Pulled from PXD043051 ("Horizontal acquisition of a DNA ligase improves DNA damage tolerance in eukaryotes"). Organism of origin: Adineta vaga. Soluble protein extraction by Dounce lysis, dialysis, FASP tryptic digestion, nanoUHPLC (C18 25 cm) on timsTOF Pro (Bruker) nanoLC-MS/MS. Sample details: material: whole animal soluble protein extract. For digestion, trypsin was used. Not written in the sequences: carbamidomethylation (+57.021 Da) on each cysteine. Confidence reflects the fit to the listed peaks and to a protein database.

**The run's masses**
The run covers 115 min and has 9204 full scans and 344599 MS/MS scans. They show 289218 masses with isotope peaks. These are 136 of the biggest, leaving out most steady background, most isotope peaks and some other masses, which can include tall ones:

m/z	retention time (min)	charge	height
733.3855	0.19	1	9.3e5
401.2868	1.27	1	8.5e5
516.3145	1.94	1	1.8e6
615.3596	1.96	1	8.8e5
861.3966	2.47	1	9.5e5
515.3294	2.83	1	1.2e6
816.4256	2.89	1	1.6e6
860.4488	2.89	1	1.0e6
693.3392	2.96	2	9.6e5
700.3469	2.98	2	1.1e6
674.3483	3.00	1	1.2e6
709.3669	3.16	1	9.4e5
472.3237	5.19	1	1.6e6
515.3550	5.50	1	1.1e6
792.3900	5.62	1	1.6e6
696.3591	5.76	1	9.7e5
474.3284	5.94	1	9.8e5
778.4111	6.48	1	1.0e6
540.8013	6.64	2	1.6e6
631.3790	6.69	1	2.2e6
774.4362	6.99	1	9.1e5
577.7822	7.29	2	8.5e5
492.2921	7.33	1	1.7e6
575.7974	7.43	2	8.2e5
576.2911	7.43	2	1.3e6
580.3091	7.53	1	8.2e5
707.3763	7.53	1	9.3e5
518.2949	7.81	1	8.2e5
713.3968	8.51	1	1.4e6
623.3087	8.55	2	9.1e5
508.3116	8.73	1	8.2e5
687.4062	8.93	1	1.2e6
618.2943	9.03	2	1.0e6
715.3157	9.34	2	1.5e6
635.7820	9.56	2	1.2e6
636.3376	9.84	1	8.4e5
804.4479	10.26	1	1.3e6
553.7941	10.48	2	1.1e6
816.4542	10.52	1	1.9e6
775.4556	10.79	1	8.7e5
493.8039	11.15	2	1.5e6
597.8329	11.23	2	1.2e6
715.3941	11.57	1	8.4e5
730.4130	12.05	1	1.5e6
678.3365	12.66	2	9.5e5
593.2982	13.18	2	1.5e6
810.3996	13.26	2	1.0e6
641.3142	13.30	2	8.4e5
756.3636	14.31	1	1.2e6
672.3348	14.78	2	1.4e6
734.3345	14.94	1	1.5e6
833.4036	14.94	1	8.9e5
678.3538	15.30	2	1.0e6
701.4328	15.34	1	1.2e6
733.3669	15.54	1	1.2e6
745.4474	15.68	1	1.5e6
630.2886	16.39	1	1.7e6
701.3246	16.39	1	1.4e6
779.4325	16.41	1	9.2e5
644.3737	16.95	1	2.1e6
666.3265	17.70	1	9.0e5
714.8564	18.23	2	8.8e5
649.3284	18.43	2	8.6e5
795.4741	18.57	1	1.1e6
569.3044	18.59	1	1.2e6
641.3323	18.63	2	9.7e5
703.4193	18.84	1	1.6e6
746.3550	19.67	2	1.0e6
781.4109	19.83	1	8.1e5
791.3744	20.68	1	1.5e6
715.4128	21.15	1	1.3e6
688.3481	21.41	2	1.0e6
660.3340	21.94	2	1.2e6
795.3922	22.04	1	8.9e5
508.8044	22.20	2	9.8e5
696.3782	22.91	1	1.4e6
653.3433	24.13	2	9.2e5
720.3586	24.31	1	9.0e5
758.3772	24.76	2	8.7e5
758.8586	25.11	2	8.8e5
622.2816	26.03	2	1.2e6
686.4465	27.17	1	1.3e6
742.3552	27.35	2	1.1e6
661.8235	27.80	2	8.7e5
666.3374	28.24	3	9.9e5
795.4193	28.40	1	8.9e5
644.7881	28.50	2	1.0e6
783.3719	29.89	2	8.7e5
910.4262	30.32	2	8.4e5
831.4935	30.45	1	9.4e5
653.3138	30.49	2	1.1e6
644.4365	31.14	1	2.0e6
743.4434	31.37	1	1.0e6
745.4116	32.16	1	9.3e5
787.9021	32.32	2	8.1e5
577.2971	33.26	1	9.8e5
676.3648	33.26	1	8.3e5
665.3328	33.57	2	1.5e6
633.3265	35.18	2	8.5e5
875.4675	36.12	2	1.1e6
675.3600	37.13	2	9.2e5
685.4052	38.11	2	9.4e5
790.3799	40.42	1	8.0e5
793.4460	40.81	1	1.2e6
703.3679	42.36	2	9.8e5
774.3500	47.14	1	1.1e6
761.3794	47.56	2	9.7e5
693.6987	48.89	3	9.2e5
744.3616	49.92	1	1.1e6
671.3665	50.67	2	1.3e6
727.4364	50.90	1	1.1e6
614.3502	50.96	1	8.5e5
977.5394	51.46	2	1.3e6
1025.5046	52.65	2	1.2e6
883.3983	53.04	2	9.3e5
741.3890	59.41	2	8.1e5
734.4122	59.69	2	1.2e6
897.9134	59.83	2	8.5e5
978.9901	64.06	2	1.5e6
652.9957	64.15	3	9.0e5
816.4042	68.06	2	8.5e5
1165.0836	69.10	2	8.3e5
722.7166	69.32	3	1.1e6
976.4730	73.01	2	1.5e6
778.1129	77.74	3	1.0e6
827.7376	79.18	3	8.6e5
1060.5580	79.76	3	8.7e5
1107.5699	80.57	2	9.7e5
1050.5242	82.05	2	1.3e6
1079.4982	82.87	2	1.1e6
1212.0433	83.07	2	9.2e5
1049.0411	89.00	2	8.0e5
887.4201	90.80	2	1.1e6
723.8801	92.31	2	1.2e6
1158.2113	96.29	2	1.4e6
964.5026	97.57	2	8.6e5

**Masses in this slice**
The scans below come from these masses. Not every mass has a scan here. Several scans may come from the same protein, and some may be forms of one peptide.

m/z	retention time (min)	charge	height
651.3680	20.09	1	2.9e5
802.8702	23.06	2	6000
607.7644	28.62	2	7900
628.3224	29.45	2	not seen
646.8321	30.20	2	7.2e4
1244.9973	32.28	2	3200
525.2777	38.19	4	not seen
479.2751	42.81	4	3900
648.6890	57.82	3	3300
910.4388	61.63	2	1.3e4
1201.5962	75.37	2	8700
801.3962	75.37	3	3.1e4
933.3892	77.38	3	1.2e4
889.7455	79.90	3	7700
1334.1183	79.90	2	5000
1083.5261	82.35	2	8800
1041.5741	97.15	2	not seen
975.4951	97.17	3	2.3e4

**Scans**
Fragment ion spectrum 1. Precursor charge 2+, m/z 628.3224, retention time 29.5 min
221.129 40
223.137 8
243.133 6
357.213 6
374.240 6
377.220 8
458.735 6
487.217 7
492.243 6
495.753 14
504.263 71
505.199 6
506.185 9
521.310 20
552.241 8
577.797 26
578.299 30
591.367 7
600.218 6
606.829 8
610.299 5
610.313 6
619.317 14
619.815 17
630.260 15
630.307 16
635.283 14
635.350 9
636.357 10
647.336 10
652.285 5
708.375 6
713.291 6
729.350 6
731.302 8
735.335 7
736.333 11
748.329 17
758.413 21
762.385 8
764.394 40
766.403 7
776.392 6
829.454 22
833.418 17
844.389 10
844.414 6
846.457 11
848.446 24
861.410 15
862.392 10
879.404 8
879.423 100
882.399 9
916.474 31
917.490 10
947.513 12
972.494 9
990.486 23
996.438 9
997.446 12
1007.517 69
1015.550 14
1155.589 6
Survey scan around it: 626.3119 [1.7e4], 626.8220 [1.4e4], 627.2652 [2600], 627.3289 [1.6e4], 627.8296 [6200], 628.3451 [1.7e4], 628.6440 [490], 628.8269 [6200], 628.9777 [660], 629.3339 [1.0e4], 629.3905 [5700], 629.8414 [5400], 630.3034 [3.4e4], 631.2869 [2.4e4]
Peak labels: a2 at 221.129, y3-NH3 at 357.213, y3 at 374.240, b3 at 377.220, internal-KDEN at 487.217, b4 at 492.243, y8-NH3²⁺ at 495.753, y8²⁺ at 504.263, internal-DENF at 506.185, y4 at 521.310, y9²⁺ at 577.797, y9²⁺ 13C at 578.299, p-H2O²⁺ at 619.317, p-NH3²⁺ at 619.815, y5 at 635.350, b6 at 735.335, y6 at 764.394, y7-H2O at 861.410, y7-NH3 at 862.392, y7 at 879.423, b7 at 882.399, y8-NH3 at 990.486, b8 at 996.438, y8 at 1007.517
Sequence: TFKDENFNLK
How sure: 0.99
Other possibilities: n/a
From: Peptidyl-prolyl cis-trans isomerase E (EDS130_LOCUS26321, A0A814TAZ3, Adineta ricciae)

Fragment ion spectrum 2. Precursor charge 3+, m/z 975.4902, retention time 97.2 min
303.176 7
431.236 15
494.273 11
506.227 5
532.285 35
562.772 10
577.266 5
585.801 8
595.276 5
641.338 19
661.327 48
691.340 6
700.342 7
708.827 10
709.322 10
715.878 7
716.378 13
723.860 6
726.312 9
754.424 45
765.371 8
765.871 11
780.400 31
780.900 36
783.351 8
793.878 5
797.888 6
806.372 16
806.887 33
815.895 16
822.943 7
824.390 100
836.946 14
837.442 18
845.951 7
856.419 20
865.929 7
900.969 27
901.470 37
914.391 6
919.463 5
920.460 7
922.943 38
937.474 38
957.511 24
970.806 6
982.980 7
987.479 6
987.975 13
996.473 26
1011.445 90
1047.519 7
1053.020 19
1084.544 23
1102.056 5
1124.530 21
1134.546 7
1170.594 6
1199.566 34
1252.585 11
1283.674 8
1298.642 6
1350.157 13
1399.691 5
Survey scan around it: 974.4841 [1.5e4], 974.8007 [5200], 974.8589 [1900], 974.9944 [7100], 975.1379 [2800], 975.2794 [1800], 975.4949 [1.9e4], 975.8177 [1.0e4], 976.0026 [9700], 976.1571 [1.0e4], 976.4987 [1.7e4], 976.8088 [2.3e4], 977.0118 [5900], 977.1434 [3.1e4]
Peak labels: b5 at 494.273, y8²⁺ at 506.227, y9²⁺ at 562.772, b11²⁺ at 585.801, b6 at 641.338, b13²⁺ at 715.878, b7 at 754.424, y6 at 783.351, b15²⁺ at 836.946, b15²⁺ 13C at 837.442, b16²⁺ at 900.969, b16²⁺ 13C at 901.470, y7 at 914.391, b17²⁺ at 957.511, y8 at 1011.445, y9 at 1124.530, b11 at 1170.594, y10 at 1252.585, b12 at 1283.674
Sequence: TIHAAFIPFGDIFE(me)VQLPMDYETQK
How sure: 0.30
Other possibilities: n/a
From: Peptidyl-prolyl cis-trans isomerase E (EDS130_LOCUS26321, A0A814TAZ3, Adineta ricciae), if the peptide is right

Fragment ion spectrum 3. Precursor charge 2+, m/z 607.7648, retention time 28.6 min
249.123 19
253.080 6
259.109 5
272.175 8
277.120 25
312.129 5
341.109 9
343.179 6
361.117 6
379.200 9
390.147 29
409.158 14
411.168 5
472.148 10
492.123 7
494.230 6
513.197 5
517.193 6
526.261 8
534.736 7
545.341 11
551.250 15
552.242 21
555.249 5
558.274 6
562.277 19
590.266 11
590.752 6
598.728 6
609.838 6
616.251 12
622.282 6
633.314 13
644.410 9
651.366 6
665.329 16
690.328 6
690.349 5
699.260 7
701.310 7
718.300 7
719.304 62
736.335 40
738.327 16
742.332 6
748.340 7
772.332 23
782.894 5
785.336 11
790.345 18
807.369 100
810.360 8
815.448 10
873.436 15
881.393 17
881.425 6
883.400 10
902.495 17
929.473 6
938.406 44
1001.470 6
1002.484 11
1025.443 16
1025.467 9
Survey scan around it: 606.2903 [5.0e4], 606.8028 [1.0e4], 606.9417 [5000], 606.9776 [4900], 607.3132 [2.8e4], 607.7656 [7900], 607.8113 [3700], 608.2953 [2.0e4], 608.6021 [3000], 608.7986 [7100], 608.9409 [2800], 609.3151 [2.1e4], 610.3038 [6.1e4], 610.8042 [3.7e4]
Peak labels: a2 at 249.123, b2-H2O at 259.109, b2 at 277.120, internal-GGDM at 361.117, y3 at 379.200, b3-H2O at 390.147, y4 at 494.230, y10-NH3²⁺ at 534.736, y5 at 551.250, y6-H2O at 590.266, y7-NH3 at 719.304, y7 at 736.335, y8-NH3 at 790.345, y8 at 807.369, y9 at 938.406
Sequence: EFMAQGGDMTK
How sure: 0.99
Other possibilities: n/a
From: Peptidyl-prolyl cis-trans isomerase E (EDS130_LOCUS26321, A0A814TAZ3, Adineta ricciae)
Probable co-eluting peptide: CNQNVYAAEEVAAAGKK (3+, m/z 608.30): y6 at 545.341, b5 at 616.251, y7 at 644.410, y9 at 902.495

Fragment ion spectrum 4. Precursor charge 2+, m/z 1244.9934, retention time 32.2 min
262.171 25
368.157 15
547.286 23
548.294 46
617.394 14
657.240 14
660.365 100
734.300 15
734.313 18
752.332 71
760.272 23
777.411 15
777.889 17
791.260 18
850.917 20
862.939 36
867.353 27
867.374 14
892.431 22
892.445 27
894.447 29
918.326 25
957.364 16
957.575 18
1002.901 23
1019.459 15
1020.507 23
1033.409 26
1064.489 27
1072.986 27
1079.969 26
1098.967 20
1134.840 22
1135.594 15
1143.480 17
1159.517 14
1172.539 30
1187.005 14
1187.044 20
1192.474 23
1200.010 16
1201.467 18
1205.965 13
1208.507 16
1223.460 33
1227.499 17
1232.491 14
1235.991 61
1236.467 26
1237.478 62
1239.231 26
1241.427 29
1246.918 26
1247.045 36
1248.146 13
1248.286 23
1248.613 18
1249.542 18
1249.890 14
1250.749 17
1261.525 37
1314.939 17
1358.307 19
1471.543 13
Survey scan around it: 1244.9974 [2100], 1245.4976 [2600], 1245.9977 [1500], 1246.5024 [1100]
Peak labels: no ion series assigned
Sequence: no reliable match

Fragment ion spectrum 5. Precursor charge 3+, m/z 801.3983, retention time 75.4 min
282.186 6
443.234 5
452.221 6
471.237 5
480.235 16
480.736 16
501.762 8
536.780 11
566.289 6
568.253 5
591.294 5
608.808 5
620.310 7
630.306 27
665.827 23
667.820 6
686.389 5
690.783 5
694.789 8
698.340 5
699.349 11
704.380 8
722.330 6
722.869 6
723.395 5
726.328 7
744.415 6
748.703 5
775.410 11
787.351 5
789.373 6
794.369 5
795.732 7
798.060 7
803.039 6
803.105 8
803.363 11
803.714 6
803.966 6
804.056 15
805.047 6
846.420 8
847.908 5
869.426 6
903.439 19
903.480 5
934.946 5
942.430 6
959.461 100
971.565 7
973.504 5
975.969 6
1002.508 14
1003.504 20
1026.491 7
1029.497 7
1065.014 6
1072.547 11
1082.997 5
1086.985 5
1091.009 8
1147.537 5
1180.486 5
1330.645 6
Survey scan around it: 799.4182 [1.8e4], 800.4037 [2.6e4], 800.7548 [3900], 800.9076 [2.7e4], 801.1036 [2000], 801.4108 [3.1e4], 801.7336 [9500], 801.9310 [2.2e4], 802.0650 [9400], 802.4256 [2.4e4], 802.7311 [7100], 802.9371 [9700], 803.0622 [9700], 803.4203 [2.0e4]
Peak labels: b8²⁺ at 452.221, b4 at 471.237, y8²⁺ at 480.235, y8²⁺ 13C at 480.736, b9²⁺ at 501.762, y9²⁺ at 536.780, b5-H2O at 568.253, y5 at 620.310, b11²⁺ at 630.306, b12²⁺ at 665.827, b6 at 699.349, p-NH3³⁺ at 795.732, b7 at 846.420, b8 at 903.439, y8-NH3 at 942.430, y8 at 959.461, b9 at 1002.508, y9 at 1072.547, b12 at 1330.645
Sequence: YHAVDLFGVQEALPNQMNDIK
How sure: 0.90
Other possibilities: n/a
From: Endonuclease/exonuclease/phosphatase domain-containing protein (EDS130_LOCUS1755, A0A813NW03, Adineta ricciae)

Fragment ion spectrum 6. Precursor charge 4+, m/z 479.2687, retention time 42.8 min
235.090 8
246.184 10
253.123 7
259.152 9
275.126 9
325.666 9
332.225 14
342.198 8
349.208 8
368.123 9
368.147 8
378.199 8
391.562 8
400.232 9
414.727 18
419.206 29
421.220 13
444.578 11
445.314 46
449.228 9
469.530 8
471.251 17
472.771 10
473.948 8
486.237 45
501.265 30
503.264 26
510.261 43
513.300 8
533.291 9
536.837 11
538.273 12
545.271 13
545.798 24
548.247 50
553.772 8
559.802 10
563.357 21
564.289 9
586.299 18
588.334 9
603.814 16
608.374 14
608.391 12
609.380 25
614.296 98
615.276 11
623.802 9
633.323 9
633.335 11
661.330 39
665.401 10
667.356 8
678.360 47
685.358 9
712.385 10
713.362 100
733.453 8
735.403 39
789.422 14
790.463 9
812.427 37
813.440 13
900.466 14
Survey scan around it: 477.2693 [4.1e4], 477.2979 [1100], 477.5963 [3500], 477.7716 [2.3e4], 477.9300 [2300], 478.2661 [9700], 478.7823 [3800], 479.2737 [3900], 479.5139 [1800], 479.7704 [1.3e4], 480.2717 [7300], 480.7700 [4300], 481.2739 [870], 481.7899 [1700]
Peak labels: no ion series assigned
Sequence: none found

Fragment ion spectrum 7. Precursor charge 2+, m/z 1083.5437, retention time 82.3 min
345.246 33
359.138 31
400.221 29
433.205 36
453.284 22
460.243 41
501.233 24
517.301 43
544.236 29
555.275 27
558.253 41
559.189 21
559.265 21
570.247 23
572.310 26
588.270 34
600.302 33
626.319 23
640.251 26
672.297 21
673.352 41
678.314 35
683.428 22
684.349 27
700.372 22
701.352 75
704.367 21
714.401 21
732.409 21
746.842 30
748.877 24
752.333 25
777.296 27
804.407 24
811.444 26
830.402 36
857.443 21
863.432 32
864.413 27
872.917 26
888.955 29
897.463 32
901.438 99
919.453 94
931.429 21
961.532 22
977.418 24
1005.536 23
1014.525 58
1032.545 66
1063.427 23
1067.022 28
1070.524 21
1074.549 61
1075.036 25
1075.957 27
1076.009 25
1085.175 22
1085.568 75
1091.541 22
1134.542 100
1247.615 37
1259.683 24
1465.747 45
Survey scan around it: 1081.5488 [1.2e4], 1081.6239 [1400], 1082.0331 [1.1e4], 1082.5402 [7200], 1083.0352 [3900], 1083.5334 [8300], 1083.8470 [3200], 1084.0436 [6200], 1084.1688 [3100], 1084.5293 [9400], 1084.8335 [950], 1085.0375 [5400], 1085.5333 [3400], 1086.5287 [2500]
Peak labels: no ion series assigned
Sequence: unidentified

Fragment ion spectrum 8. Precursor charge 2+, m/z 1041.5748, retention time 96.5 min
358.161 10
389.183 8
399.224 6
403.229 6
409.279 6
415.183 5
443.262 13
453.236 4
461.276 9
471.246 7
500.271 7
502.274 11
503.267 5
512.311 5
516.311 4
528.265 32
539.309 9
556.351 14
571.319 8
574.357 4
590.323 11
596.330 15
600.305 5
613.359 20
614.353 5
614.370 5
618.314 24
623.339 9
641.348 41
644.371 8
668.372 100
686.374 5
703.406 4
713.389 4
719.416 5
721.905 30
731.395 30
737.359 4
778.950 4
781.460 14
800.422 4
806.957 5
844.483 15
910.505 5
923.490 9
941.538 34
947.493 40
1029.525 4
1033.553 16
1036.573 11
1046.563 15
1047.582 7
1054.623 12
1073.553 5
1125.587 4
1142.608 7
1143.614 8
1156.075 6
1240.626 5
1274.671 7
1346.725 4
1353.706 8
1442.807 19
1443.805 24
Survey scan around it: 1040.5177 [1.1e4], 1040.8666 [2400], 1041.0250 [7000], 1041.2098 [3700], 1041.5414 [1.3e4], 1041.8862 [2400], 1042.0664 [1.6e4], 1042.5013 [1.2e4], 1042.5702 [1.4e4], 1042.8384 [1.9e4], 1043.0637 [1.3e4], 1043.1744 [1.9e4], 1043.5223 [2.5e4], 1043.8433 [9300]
Peak labels: b4-H2O at 443.262, b4 at 461.276, b5-H2O at 556.351, y10-H2O²⁺ at 571.319, b5 at 574.357, b6-H2O at 719.416, y6 at 737.359, b8 at 923.490, y8 at 947.493, y9-NH3 at 1029.525, b9 at 1036.573, y9 at 1046.563, y10-NH3 at 1142.608, y10-NH3 13C at 1143.614, y11 at 1274.671
Sequence: LVFTLYADIVPLTAENFR
How sure: 0.90
Other possibilities: n/a
From: Peptidyl-prolyl cis-trans isomerase E (EDS130_LOCUS26321, A0A814TAZ3, Adineta ricciae)

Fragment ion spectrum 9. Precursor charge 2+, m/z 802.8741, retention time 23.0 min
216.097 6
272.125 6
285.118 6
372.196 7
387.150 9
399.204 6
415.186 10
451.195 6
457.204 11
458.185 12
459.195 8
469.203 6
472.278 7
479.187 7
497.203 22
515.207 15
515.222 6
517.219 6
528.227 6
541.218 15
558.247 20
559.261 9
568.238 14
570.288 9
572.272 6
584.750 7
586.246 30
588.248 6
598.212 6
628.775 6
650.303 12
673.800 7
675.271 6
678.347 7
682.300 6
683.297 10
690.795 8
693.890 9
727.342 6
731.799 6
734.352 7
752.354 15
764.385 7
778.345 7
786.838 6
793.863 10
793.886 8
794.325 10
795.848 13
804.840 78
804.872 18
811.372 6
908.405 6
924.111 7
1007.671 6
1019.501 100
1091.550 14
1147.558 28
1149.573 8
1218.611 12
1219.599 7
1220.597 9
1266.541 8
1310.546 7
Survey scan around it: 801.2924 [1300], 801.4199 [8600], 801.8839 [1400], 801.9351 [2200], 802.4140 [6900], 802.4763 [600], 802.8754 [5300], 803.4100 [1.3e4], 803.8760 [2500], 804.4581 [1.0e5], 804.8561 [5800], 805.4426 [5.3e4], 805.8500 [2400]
Peak labels: no ion series assigned
Sequence: unknown

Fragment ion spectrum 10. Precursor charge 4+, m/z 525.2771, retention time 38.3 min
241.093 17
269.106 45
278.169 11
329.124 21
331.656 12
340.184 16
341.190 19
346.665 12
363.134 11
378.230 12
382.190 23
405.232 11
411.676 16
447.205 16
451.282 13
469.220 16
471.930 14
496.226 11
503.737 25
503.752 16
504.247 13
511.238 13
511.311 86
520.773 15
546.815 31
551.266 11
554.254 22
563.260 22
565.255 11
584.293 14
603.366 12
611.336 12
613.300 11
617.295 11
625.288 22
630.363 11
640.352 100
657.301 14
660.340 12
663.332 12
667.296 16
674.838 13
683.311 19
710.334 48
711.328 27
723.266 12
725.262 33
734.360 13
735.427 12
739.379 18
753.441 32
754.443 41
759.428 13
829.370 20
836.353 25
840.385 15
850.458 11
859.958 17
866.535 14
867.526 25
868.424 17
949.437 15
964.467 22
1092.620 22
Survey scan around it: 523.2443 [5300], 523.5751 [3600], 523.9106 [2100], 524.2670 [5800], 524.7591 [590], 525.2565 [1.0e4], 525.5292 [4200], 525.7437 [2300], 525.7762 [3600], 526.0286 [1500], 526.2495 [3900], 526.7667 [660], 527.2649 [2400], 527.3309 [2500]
Peak labels: b2 at 269.106, b3 at 382.190, b7²⁺ at 411.676, b8²⁺ at 447.205, b9²⁺ at 503.737, y4 at 511.311, p-H2O⁴⁺ at 520.773, y9²⁺ at 546.815, y10²⁺ at 603.366, y11-NH3²⁺ at 630.363, y5 at 640.352, y6-H2O at 735.427, y6 at 753.441, y15-NH3²⁺ at 850.458, y7 at 866.535, y9 at 1092.620
Sequence: MHIASEH(ox)AIPELLEAHKR
How sure: 0.65
Other possibilities: M(ox)HIASEHAIPELLEAHKR (prob. 0.10)
The fragments leave the site open.

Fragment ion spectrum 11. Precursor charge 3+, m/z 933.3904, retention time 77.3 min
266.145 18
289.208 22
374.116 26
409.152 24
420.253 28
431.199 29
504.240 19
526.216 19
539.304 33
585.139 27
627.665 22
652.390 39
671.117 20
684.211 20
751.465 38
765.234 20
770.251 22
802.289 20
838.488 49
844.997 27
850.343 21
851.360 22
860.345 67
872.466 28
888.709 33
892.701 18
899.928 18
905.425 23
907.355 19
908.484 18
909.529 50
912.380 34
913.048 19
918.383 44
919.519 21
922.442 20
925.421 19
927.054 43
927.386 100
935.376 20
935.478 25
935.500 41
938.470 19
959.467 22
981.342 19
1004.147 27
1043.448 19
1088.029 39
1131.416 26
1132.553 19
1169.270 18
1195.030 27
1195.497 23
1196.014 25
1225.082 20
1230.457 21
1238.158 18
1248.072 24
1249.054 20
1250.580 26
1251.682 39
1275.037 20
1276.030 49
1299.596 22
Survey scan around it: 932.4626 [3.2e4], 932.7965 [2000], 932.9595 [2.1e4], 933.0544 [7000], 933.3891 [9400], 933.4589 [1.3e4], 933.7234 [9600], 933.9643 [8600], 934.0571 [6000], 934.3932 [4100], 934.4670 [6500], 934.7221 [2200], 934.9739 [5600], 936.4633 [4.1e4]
Peak labels: no ion series assigned
Sequence: unknown

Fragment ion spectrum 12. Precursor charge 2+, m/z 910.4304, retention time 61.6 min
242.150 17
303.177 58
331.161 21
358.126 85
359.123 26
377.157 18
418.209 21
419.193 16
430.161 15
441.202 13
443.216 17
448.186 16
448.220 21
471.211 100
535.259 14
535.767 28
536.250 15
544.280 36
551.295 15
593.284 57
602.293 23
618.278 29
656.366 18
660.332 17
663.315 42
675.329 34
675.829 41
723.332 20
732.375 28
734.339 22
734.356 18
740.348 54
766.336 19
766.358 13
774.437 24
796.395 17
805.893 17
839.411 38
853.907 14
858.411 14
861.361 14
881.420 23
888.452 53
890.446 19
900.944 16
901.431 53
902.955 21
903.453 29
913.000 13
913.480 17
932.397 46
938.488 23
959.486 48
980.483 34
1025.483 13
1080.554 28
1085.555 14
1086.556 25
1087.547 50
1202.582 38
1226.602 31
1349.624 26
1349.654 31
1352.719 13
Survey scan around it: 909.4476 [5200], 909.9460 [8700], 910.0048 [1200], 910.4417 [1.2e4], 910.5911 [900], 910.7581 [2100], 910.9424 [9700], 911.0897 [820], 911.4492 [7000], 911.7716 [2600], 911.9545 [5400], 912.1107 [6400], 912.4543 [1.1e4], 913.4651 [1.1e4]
Peak labels: y2 at 303.177, b3 at 358.126, y3 at 418.209, internal-DQAD at 430.161, a4 at 443.216, b4 at 471.211, y9-NH3²⁺ at 535.767, y9²⁺ at 544.280, y10-NH3²⁺ at 593.284, b5 at 618.278, y5 at 660.332, y11²⁺ at 675.329, y11²⁺ 13C at 675.829, y13²⁺ at 796.395, y14²⁺ at 853.907, b7 at 861.361, y7 at 888.452, p-H2O²⁺ at 901.431, b8 at 932.397, y8 at 959.486, y9 at 1087.547, y10 at 1202.582, y11 at 1349.654
Sequence: (ac)-ADEIFDQADLNKDQR
How sure: 0.99
Other possibilities: n/a
From: EF-hand domain-containing protein (XAT740_LOCUS13449, A0A814H5V8, Adineta ricciae)

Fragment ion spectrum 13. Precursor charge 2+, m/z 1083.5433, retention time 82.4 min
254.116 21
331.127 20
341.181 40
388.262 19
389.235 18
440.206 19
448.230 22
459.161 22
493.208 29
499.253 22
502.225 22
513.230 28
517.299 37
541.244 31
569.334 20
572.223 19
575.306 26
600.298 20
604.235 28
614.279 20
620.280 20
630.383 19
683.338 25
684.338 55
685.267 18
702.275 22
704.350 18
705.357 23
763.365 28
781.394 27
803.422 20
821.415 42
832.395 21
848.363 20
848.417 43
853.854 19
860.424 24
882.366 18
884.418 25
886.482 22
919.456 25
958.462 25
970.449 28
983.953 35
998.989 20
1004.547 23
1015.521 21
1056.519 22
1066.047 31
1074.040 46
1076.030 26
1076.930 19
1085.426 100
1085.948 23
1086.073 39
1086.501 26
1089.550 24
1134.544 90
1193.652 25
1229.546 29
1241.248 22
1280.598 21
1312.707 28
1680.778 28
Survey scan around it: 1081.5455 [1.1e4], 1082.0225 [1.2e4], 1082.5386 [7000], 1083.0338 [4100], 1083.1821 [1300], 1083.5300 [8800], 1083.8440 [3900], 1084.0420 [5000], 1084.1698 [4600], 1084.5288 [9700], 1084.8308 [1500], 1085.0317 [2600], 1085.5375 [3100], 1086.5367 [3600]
Peak labels: no ion series assigned
Sequence: unknown

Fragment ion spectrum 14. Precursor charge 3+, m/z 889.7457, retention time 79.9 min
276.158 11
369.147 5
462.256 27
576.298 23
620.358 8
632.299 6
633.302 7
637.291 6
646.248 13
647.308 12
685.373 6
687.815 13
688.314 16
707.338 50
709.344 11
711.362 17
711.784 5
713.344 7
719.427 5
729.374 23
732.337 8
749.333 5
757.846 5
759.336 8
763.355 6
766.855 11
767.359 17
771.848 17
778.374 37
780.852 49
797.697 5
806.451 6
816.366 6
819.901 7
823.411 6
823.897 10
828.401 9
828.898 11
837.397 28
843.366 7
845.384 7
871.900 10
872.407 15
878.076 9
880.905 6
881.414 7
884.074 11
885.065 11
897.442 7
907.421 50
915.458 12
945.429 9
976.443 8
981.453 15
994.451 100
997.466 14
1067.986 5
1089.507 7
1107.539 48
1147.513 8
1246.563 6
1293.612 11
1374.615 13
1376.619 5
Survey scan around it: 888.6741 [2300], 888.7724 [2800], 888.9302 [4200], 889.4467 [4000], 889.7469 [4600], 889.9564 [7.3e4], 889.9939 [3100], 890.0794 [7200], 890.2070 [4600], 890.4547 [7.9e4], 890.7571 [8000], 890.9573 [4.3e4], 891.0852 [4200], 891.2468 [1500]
Peak labels: y2 at 276.158, y4 at 462.256, y5 at 576.298, y11²⁺ at 647.308, y6 at 707.338, y12²⁺ at 711.362, b7 at 729.374, y7 at 778.374, b14-H2O²⁺ at 828.401, b14-NH3²⁺ at 828.898, b15-NH3²⁺ at 872.407, p-NH3³⁺ at 884.074, b8-H2O at 897.442, y8 at 907.421, b8 at 915.458, y9-H2O at 976.443, y9 at 994.451, y10-H2O at 1089.507, y10 at 1107.539, b11 at 1246.563, y11 at 1293.612
Sequence: ETSSKPVWSEDKWLSEAMNSVEK
How sure: 0.90
Other possibilities: n/a
From: a variant or close relative of Peptidyl-prolyl cis-trans isomerase E (EDS130_LOCUS26321, A0A814TAZ3, Adineta ricciae)

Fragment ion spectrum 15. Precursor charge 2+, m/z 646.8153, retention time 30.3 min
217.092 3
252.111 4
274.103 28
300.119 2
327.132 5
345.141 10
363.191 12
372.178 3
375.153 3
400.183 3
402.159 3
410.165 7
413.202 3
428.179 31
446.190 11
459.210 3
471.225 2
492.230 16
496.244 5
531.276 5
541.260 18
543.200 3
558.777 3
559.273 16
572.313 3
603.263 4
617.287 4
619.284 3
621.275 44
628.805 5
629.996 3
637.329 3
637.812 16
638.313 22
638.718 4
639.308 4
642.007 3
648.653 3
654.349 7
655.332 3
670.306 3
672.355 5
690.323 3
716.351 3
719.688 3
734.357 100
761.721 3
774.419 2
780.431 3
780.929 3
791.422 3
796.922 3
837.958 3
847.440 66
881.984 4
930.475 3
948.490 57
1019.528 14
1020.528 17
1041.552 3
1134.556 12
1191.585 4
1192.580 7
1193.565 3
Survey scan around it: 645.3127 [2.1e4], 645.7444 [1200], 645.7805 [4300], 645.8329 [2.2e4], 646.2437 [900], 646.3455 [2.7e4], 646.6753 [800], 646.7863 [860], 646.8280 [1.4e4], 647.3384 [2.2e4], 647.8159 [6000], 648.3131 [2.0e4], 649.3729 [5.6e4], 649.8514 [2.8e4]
Peak labels: b3 at 274.103, b4-H2O at 327.132, b4 at 345.141, y3 at 363.191, internal-LEE at 372.178, b5-H2O at 428.179, b5 at 446.190, internal-LEES at 459.210, y4 at 492.230, a6 at 531.276, b6-H2O at 541.260, y10-H2O²⁺ at 558.777, b6 at 559.273, y5-H2O at 603.263, y5 at 621.275, p-H2O²⁺ at 637.812, p-H2O²⁺ 13C at 638.313, b7-H2O at 654.349, b7 at 672.355, y6-H2O at 716.351, y6 at 734.357, y7 at 847.440, y8-H2O at 930.475, y8 at 948.490, y9 at 1019.528, y9 13C at 1020.528, y10 at 1134.556, y11 at 1191.585
Sequence: TGDATILEESEK
How sure: 0.99
Other possibilities: n/a
From: Nuclear speckle splicing regulatory protein 1 N-terminal domain-containing protein (IZO911_LOCUS2352, A0A813MNV6, Adineta steineri)

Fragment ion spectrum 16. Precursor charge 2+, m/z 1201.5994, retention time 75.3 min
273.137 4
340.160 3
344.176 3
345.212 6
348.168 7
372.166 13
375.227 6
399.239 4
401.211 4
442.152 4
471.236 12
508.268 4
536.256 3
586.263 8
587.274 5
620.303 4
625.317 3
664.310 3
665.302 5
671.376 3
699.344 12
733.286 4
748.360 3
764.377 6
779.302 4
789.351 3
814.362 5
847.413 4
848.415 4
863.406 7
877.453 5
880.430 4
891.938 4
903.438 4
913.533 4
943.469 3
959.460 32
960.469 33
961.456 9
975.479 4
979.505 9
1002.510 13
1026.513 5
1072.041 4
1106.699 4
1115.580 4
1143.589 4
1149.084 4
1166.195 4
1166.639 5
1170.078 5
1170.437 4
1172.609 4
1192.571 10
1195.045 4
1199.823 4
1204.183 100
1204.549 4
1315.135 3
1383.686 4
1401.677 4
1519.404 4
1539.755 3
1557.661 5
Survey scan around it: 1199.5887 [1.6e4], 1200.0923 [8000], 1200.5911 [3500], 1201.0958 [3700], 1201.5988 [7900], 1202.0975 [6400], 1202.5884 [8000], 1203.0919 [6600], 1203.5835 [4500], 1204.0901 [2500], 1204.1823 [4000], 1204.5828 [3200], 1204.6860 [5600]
Same neutral mass as scan 5, at another charge and at about the same time. The peaks in common include that scan's b4, b6, b8, b9, y5 and y8.
Peak labels: a2 at 273.137, internal-PNQ at 340.160, a3 at 344.176, b3 at 372.166, y3 at 375.227, b4 at 471.236, b5 at 586.263, y5 at 620.303, b6 at 699.344, y6 at 748.360, b16²⁺ at 891.938, b8 at 903.438, y8 at 959.460, y8 13C at 960.469, b9 at 1002.510, y10 at 1143.589, p-H2O²⁺ at 1192.571, y14-NH3 at 1539.755
Sequence: YHAVDLFGVQEALPNQMNDIK
How sure: 0.99
Other possibilities: n/a
From: Endonuclease/exonuclease/phosphatase domain-containing protein (EDS130_LOCUS1755, A0A813NW03, Adineta ricciae)

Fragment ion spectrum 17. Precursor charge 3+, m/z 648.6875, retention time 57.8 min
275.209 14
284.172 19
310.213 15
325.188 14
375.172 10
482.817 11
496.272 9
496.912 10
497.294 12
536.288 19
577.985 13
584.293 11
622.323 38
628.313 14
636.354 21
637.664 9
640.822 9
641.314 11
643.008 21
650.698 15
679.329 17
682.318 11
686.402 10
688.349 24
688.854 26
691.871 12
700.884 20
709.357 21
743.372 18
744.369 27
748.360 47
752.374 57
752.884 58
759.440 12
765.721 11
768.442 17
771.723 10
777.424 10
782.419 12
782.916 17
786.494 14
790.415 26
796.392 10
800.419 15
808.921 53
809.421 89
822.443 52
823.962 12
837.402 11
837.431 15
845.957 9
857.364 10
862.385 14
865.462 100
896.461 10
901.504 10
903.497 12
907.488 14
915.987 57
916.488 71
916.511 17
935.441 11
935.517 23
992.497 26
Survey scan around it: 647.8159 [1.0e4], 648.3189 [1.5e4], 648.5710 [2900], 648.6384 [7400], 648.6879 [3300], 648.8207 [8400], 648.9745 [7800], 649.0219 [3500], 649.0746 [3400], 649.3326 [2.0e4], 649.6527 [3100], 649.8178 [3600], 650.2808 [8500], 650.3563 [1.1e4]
Peak labels: y2 at 275.209, b3-H2O at 310.213, internal-MDK at 375.172, y5 at 622.323, p-NH3³⁺ at 643.008, y12²⁺ at 688.349, y12²⁺ 13C at 688.854, y6 at 709.357, y13-H2O²⁺ at 743.372, y13²⁺ at 752.374, y14²⁺ at 808.921, y14²⁺ 13C at 809.421, y7 at 822.443, y15²⁺ at 865.462, y16²⁺ at 915.987, y16²⁺ 13C at 916.488, y8 at 935.517, b9-NH3 at 992.497
Sequence: ITLIQSTDHILSTMDKK
How sure: 0.99
Other possibilities: n/a
From: NADH:ubiquinone reductase (non-electrogenic) (EDS130_LOCUS29963, A0A815CV49, Adineta ricciae)

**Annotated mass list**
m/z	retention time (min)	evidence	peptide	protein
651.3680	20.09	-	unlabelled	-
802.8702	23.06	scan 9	unlabelled	-
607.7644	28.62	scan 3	EFMAQGGDMTK	Peptidyl-prolyl cis-trans isomerase E (A0A814TAZ3)
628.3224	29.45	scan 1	TFKDENFNLK	Peptidyl-prolyl cis-trans isomerase E (A0A814TAZ3)
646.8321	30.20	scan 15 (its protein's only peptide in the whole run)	TGDATILEESEK	Nuclear speckle splicing regulatory protein 1 N-terminal domain-containing protein (A0A813MNV6) (rests on one peptide)
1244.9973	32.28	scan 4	unlabelled	-
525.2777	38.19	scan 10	MHIASEH(ox)AIPELLEAHKR (uncertain)	-
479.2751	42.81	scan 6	unlabelled	-
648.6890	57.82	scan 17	ITLIQSTDHILSTMDKK	NADH:ubiquinone reductase (non-electrogenic) (A0A815CV49)
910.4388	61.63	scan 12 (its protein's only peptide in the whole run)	(ac)-ADEIFDQADLNKDQR	EF-hand domain-containing protein (A0A814H5V8) (rests on one peptide)
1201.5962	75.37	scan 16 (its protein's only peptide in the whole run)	YHAVDLFGVQEALPNQMNDIK	Endonuclease/exonuclease/phosphatase domain-containing protein (A0A813NW03) (rests on one peptide)
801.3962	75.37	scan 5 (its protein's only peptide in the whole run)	YHAVDLFGVQEALPNQMNDIK	Endonuclease/exonuclease/phosphatase domain-containing protein (A0A813NW03) (rests on one peptide)
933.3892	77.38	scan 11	unlabelled	-
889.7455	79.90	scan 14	ETSSKPVWSEDKWLSEAMNSVEK	a variant or close relative of Peptidyl-prolyl cis-trans isomerase E (A0A814TAZ3)
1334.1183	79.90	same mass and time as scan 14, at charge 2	ETSSKPVWSEDKWLSEAMNSVEK	a variant or close relative of Peptidyl-prolyl cis-trans isomerase E (A0A814TAZ3)
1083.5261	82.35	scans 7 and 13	unlabelled	-
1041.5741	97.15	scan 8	LVFTLYADIVPLTAENFR	Peptidyl-prolyl cis-trans isomerase E (A0A814TAZ3)
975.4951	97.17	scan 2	TIHAAFIPFGDIFE(me)VQLPMDYETQK (only a guess)	Peptidyl-prolyl cis-trans isomerase E (A0A814TAZ3), if the peptide is right

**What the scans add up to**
- Scans 1, 3, 8 and 14: 4 peptides of Peptidyl-prolyl cis-trans isomerase E (EDS130_LOCUS26321, A0A814TAZ3, Adineta ricciae) or of its close relatives. Scan 2 may belong here too.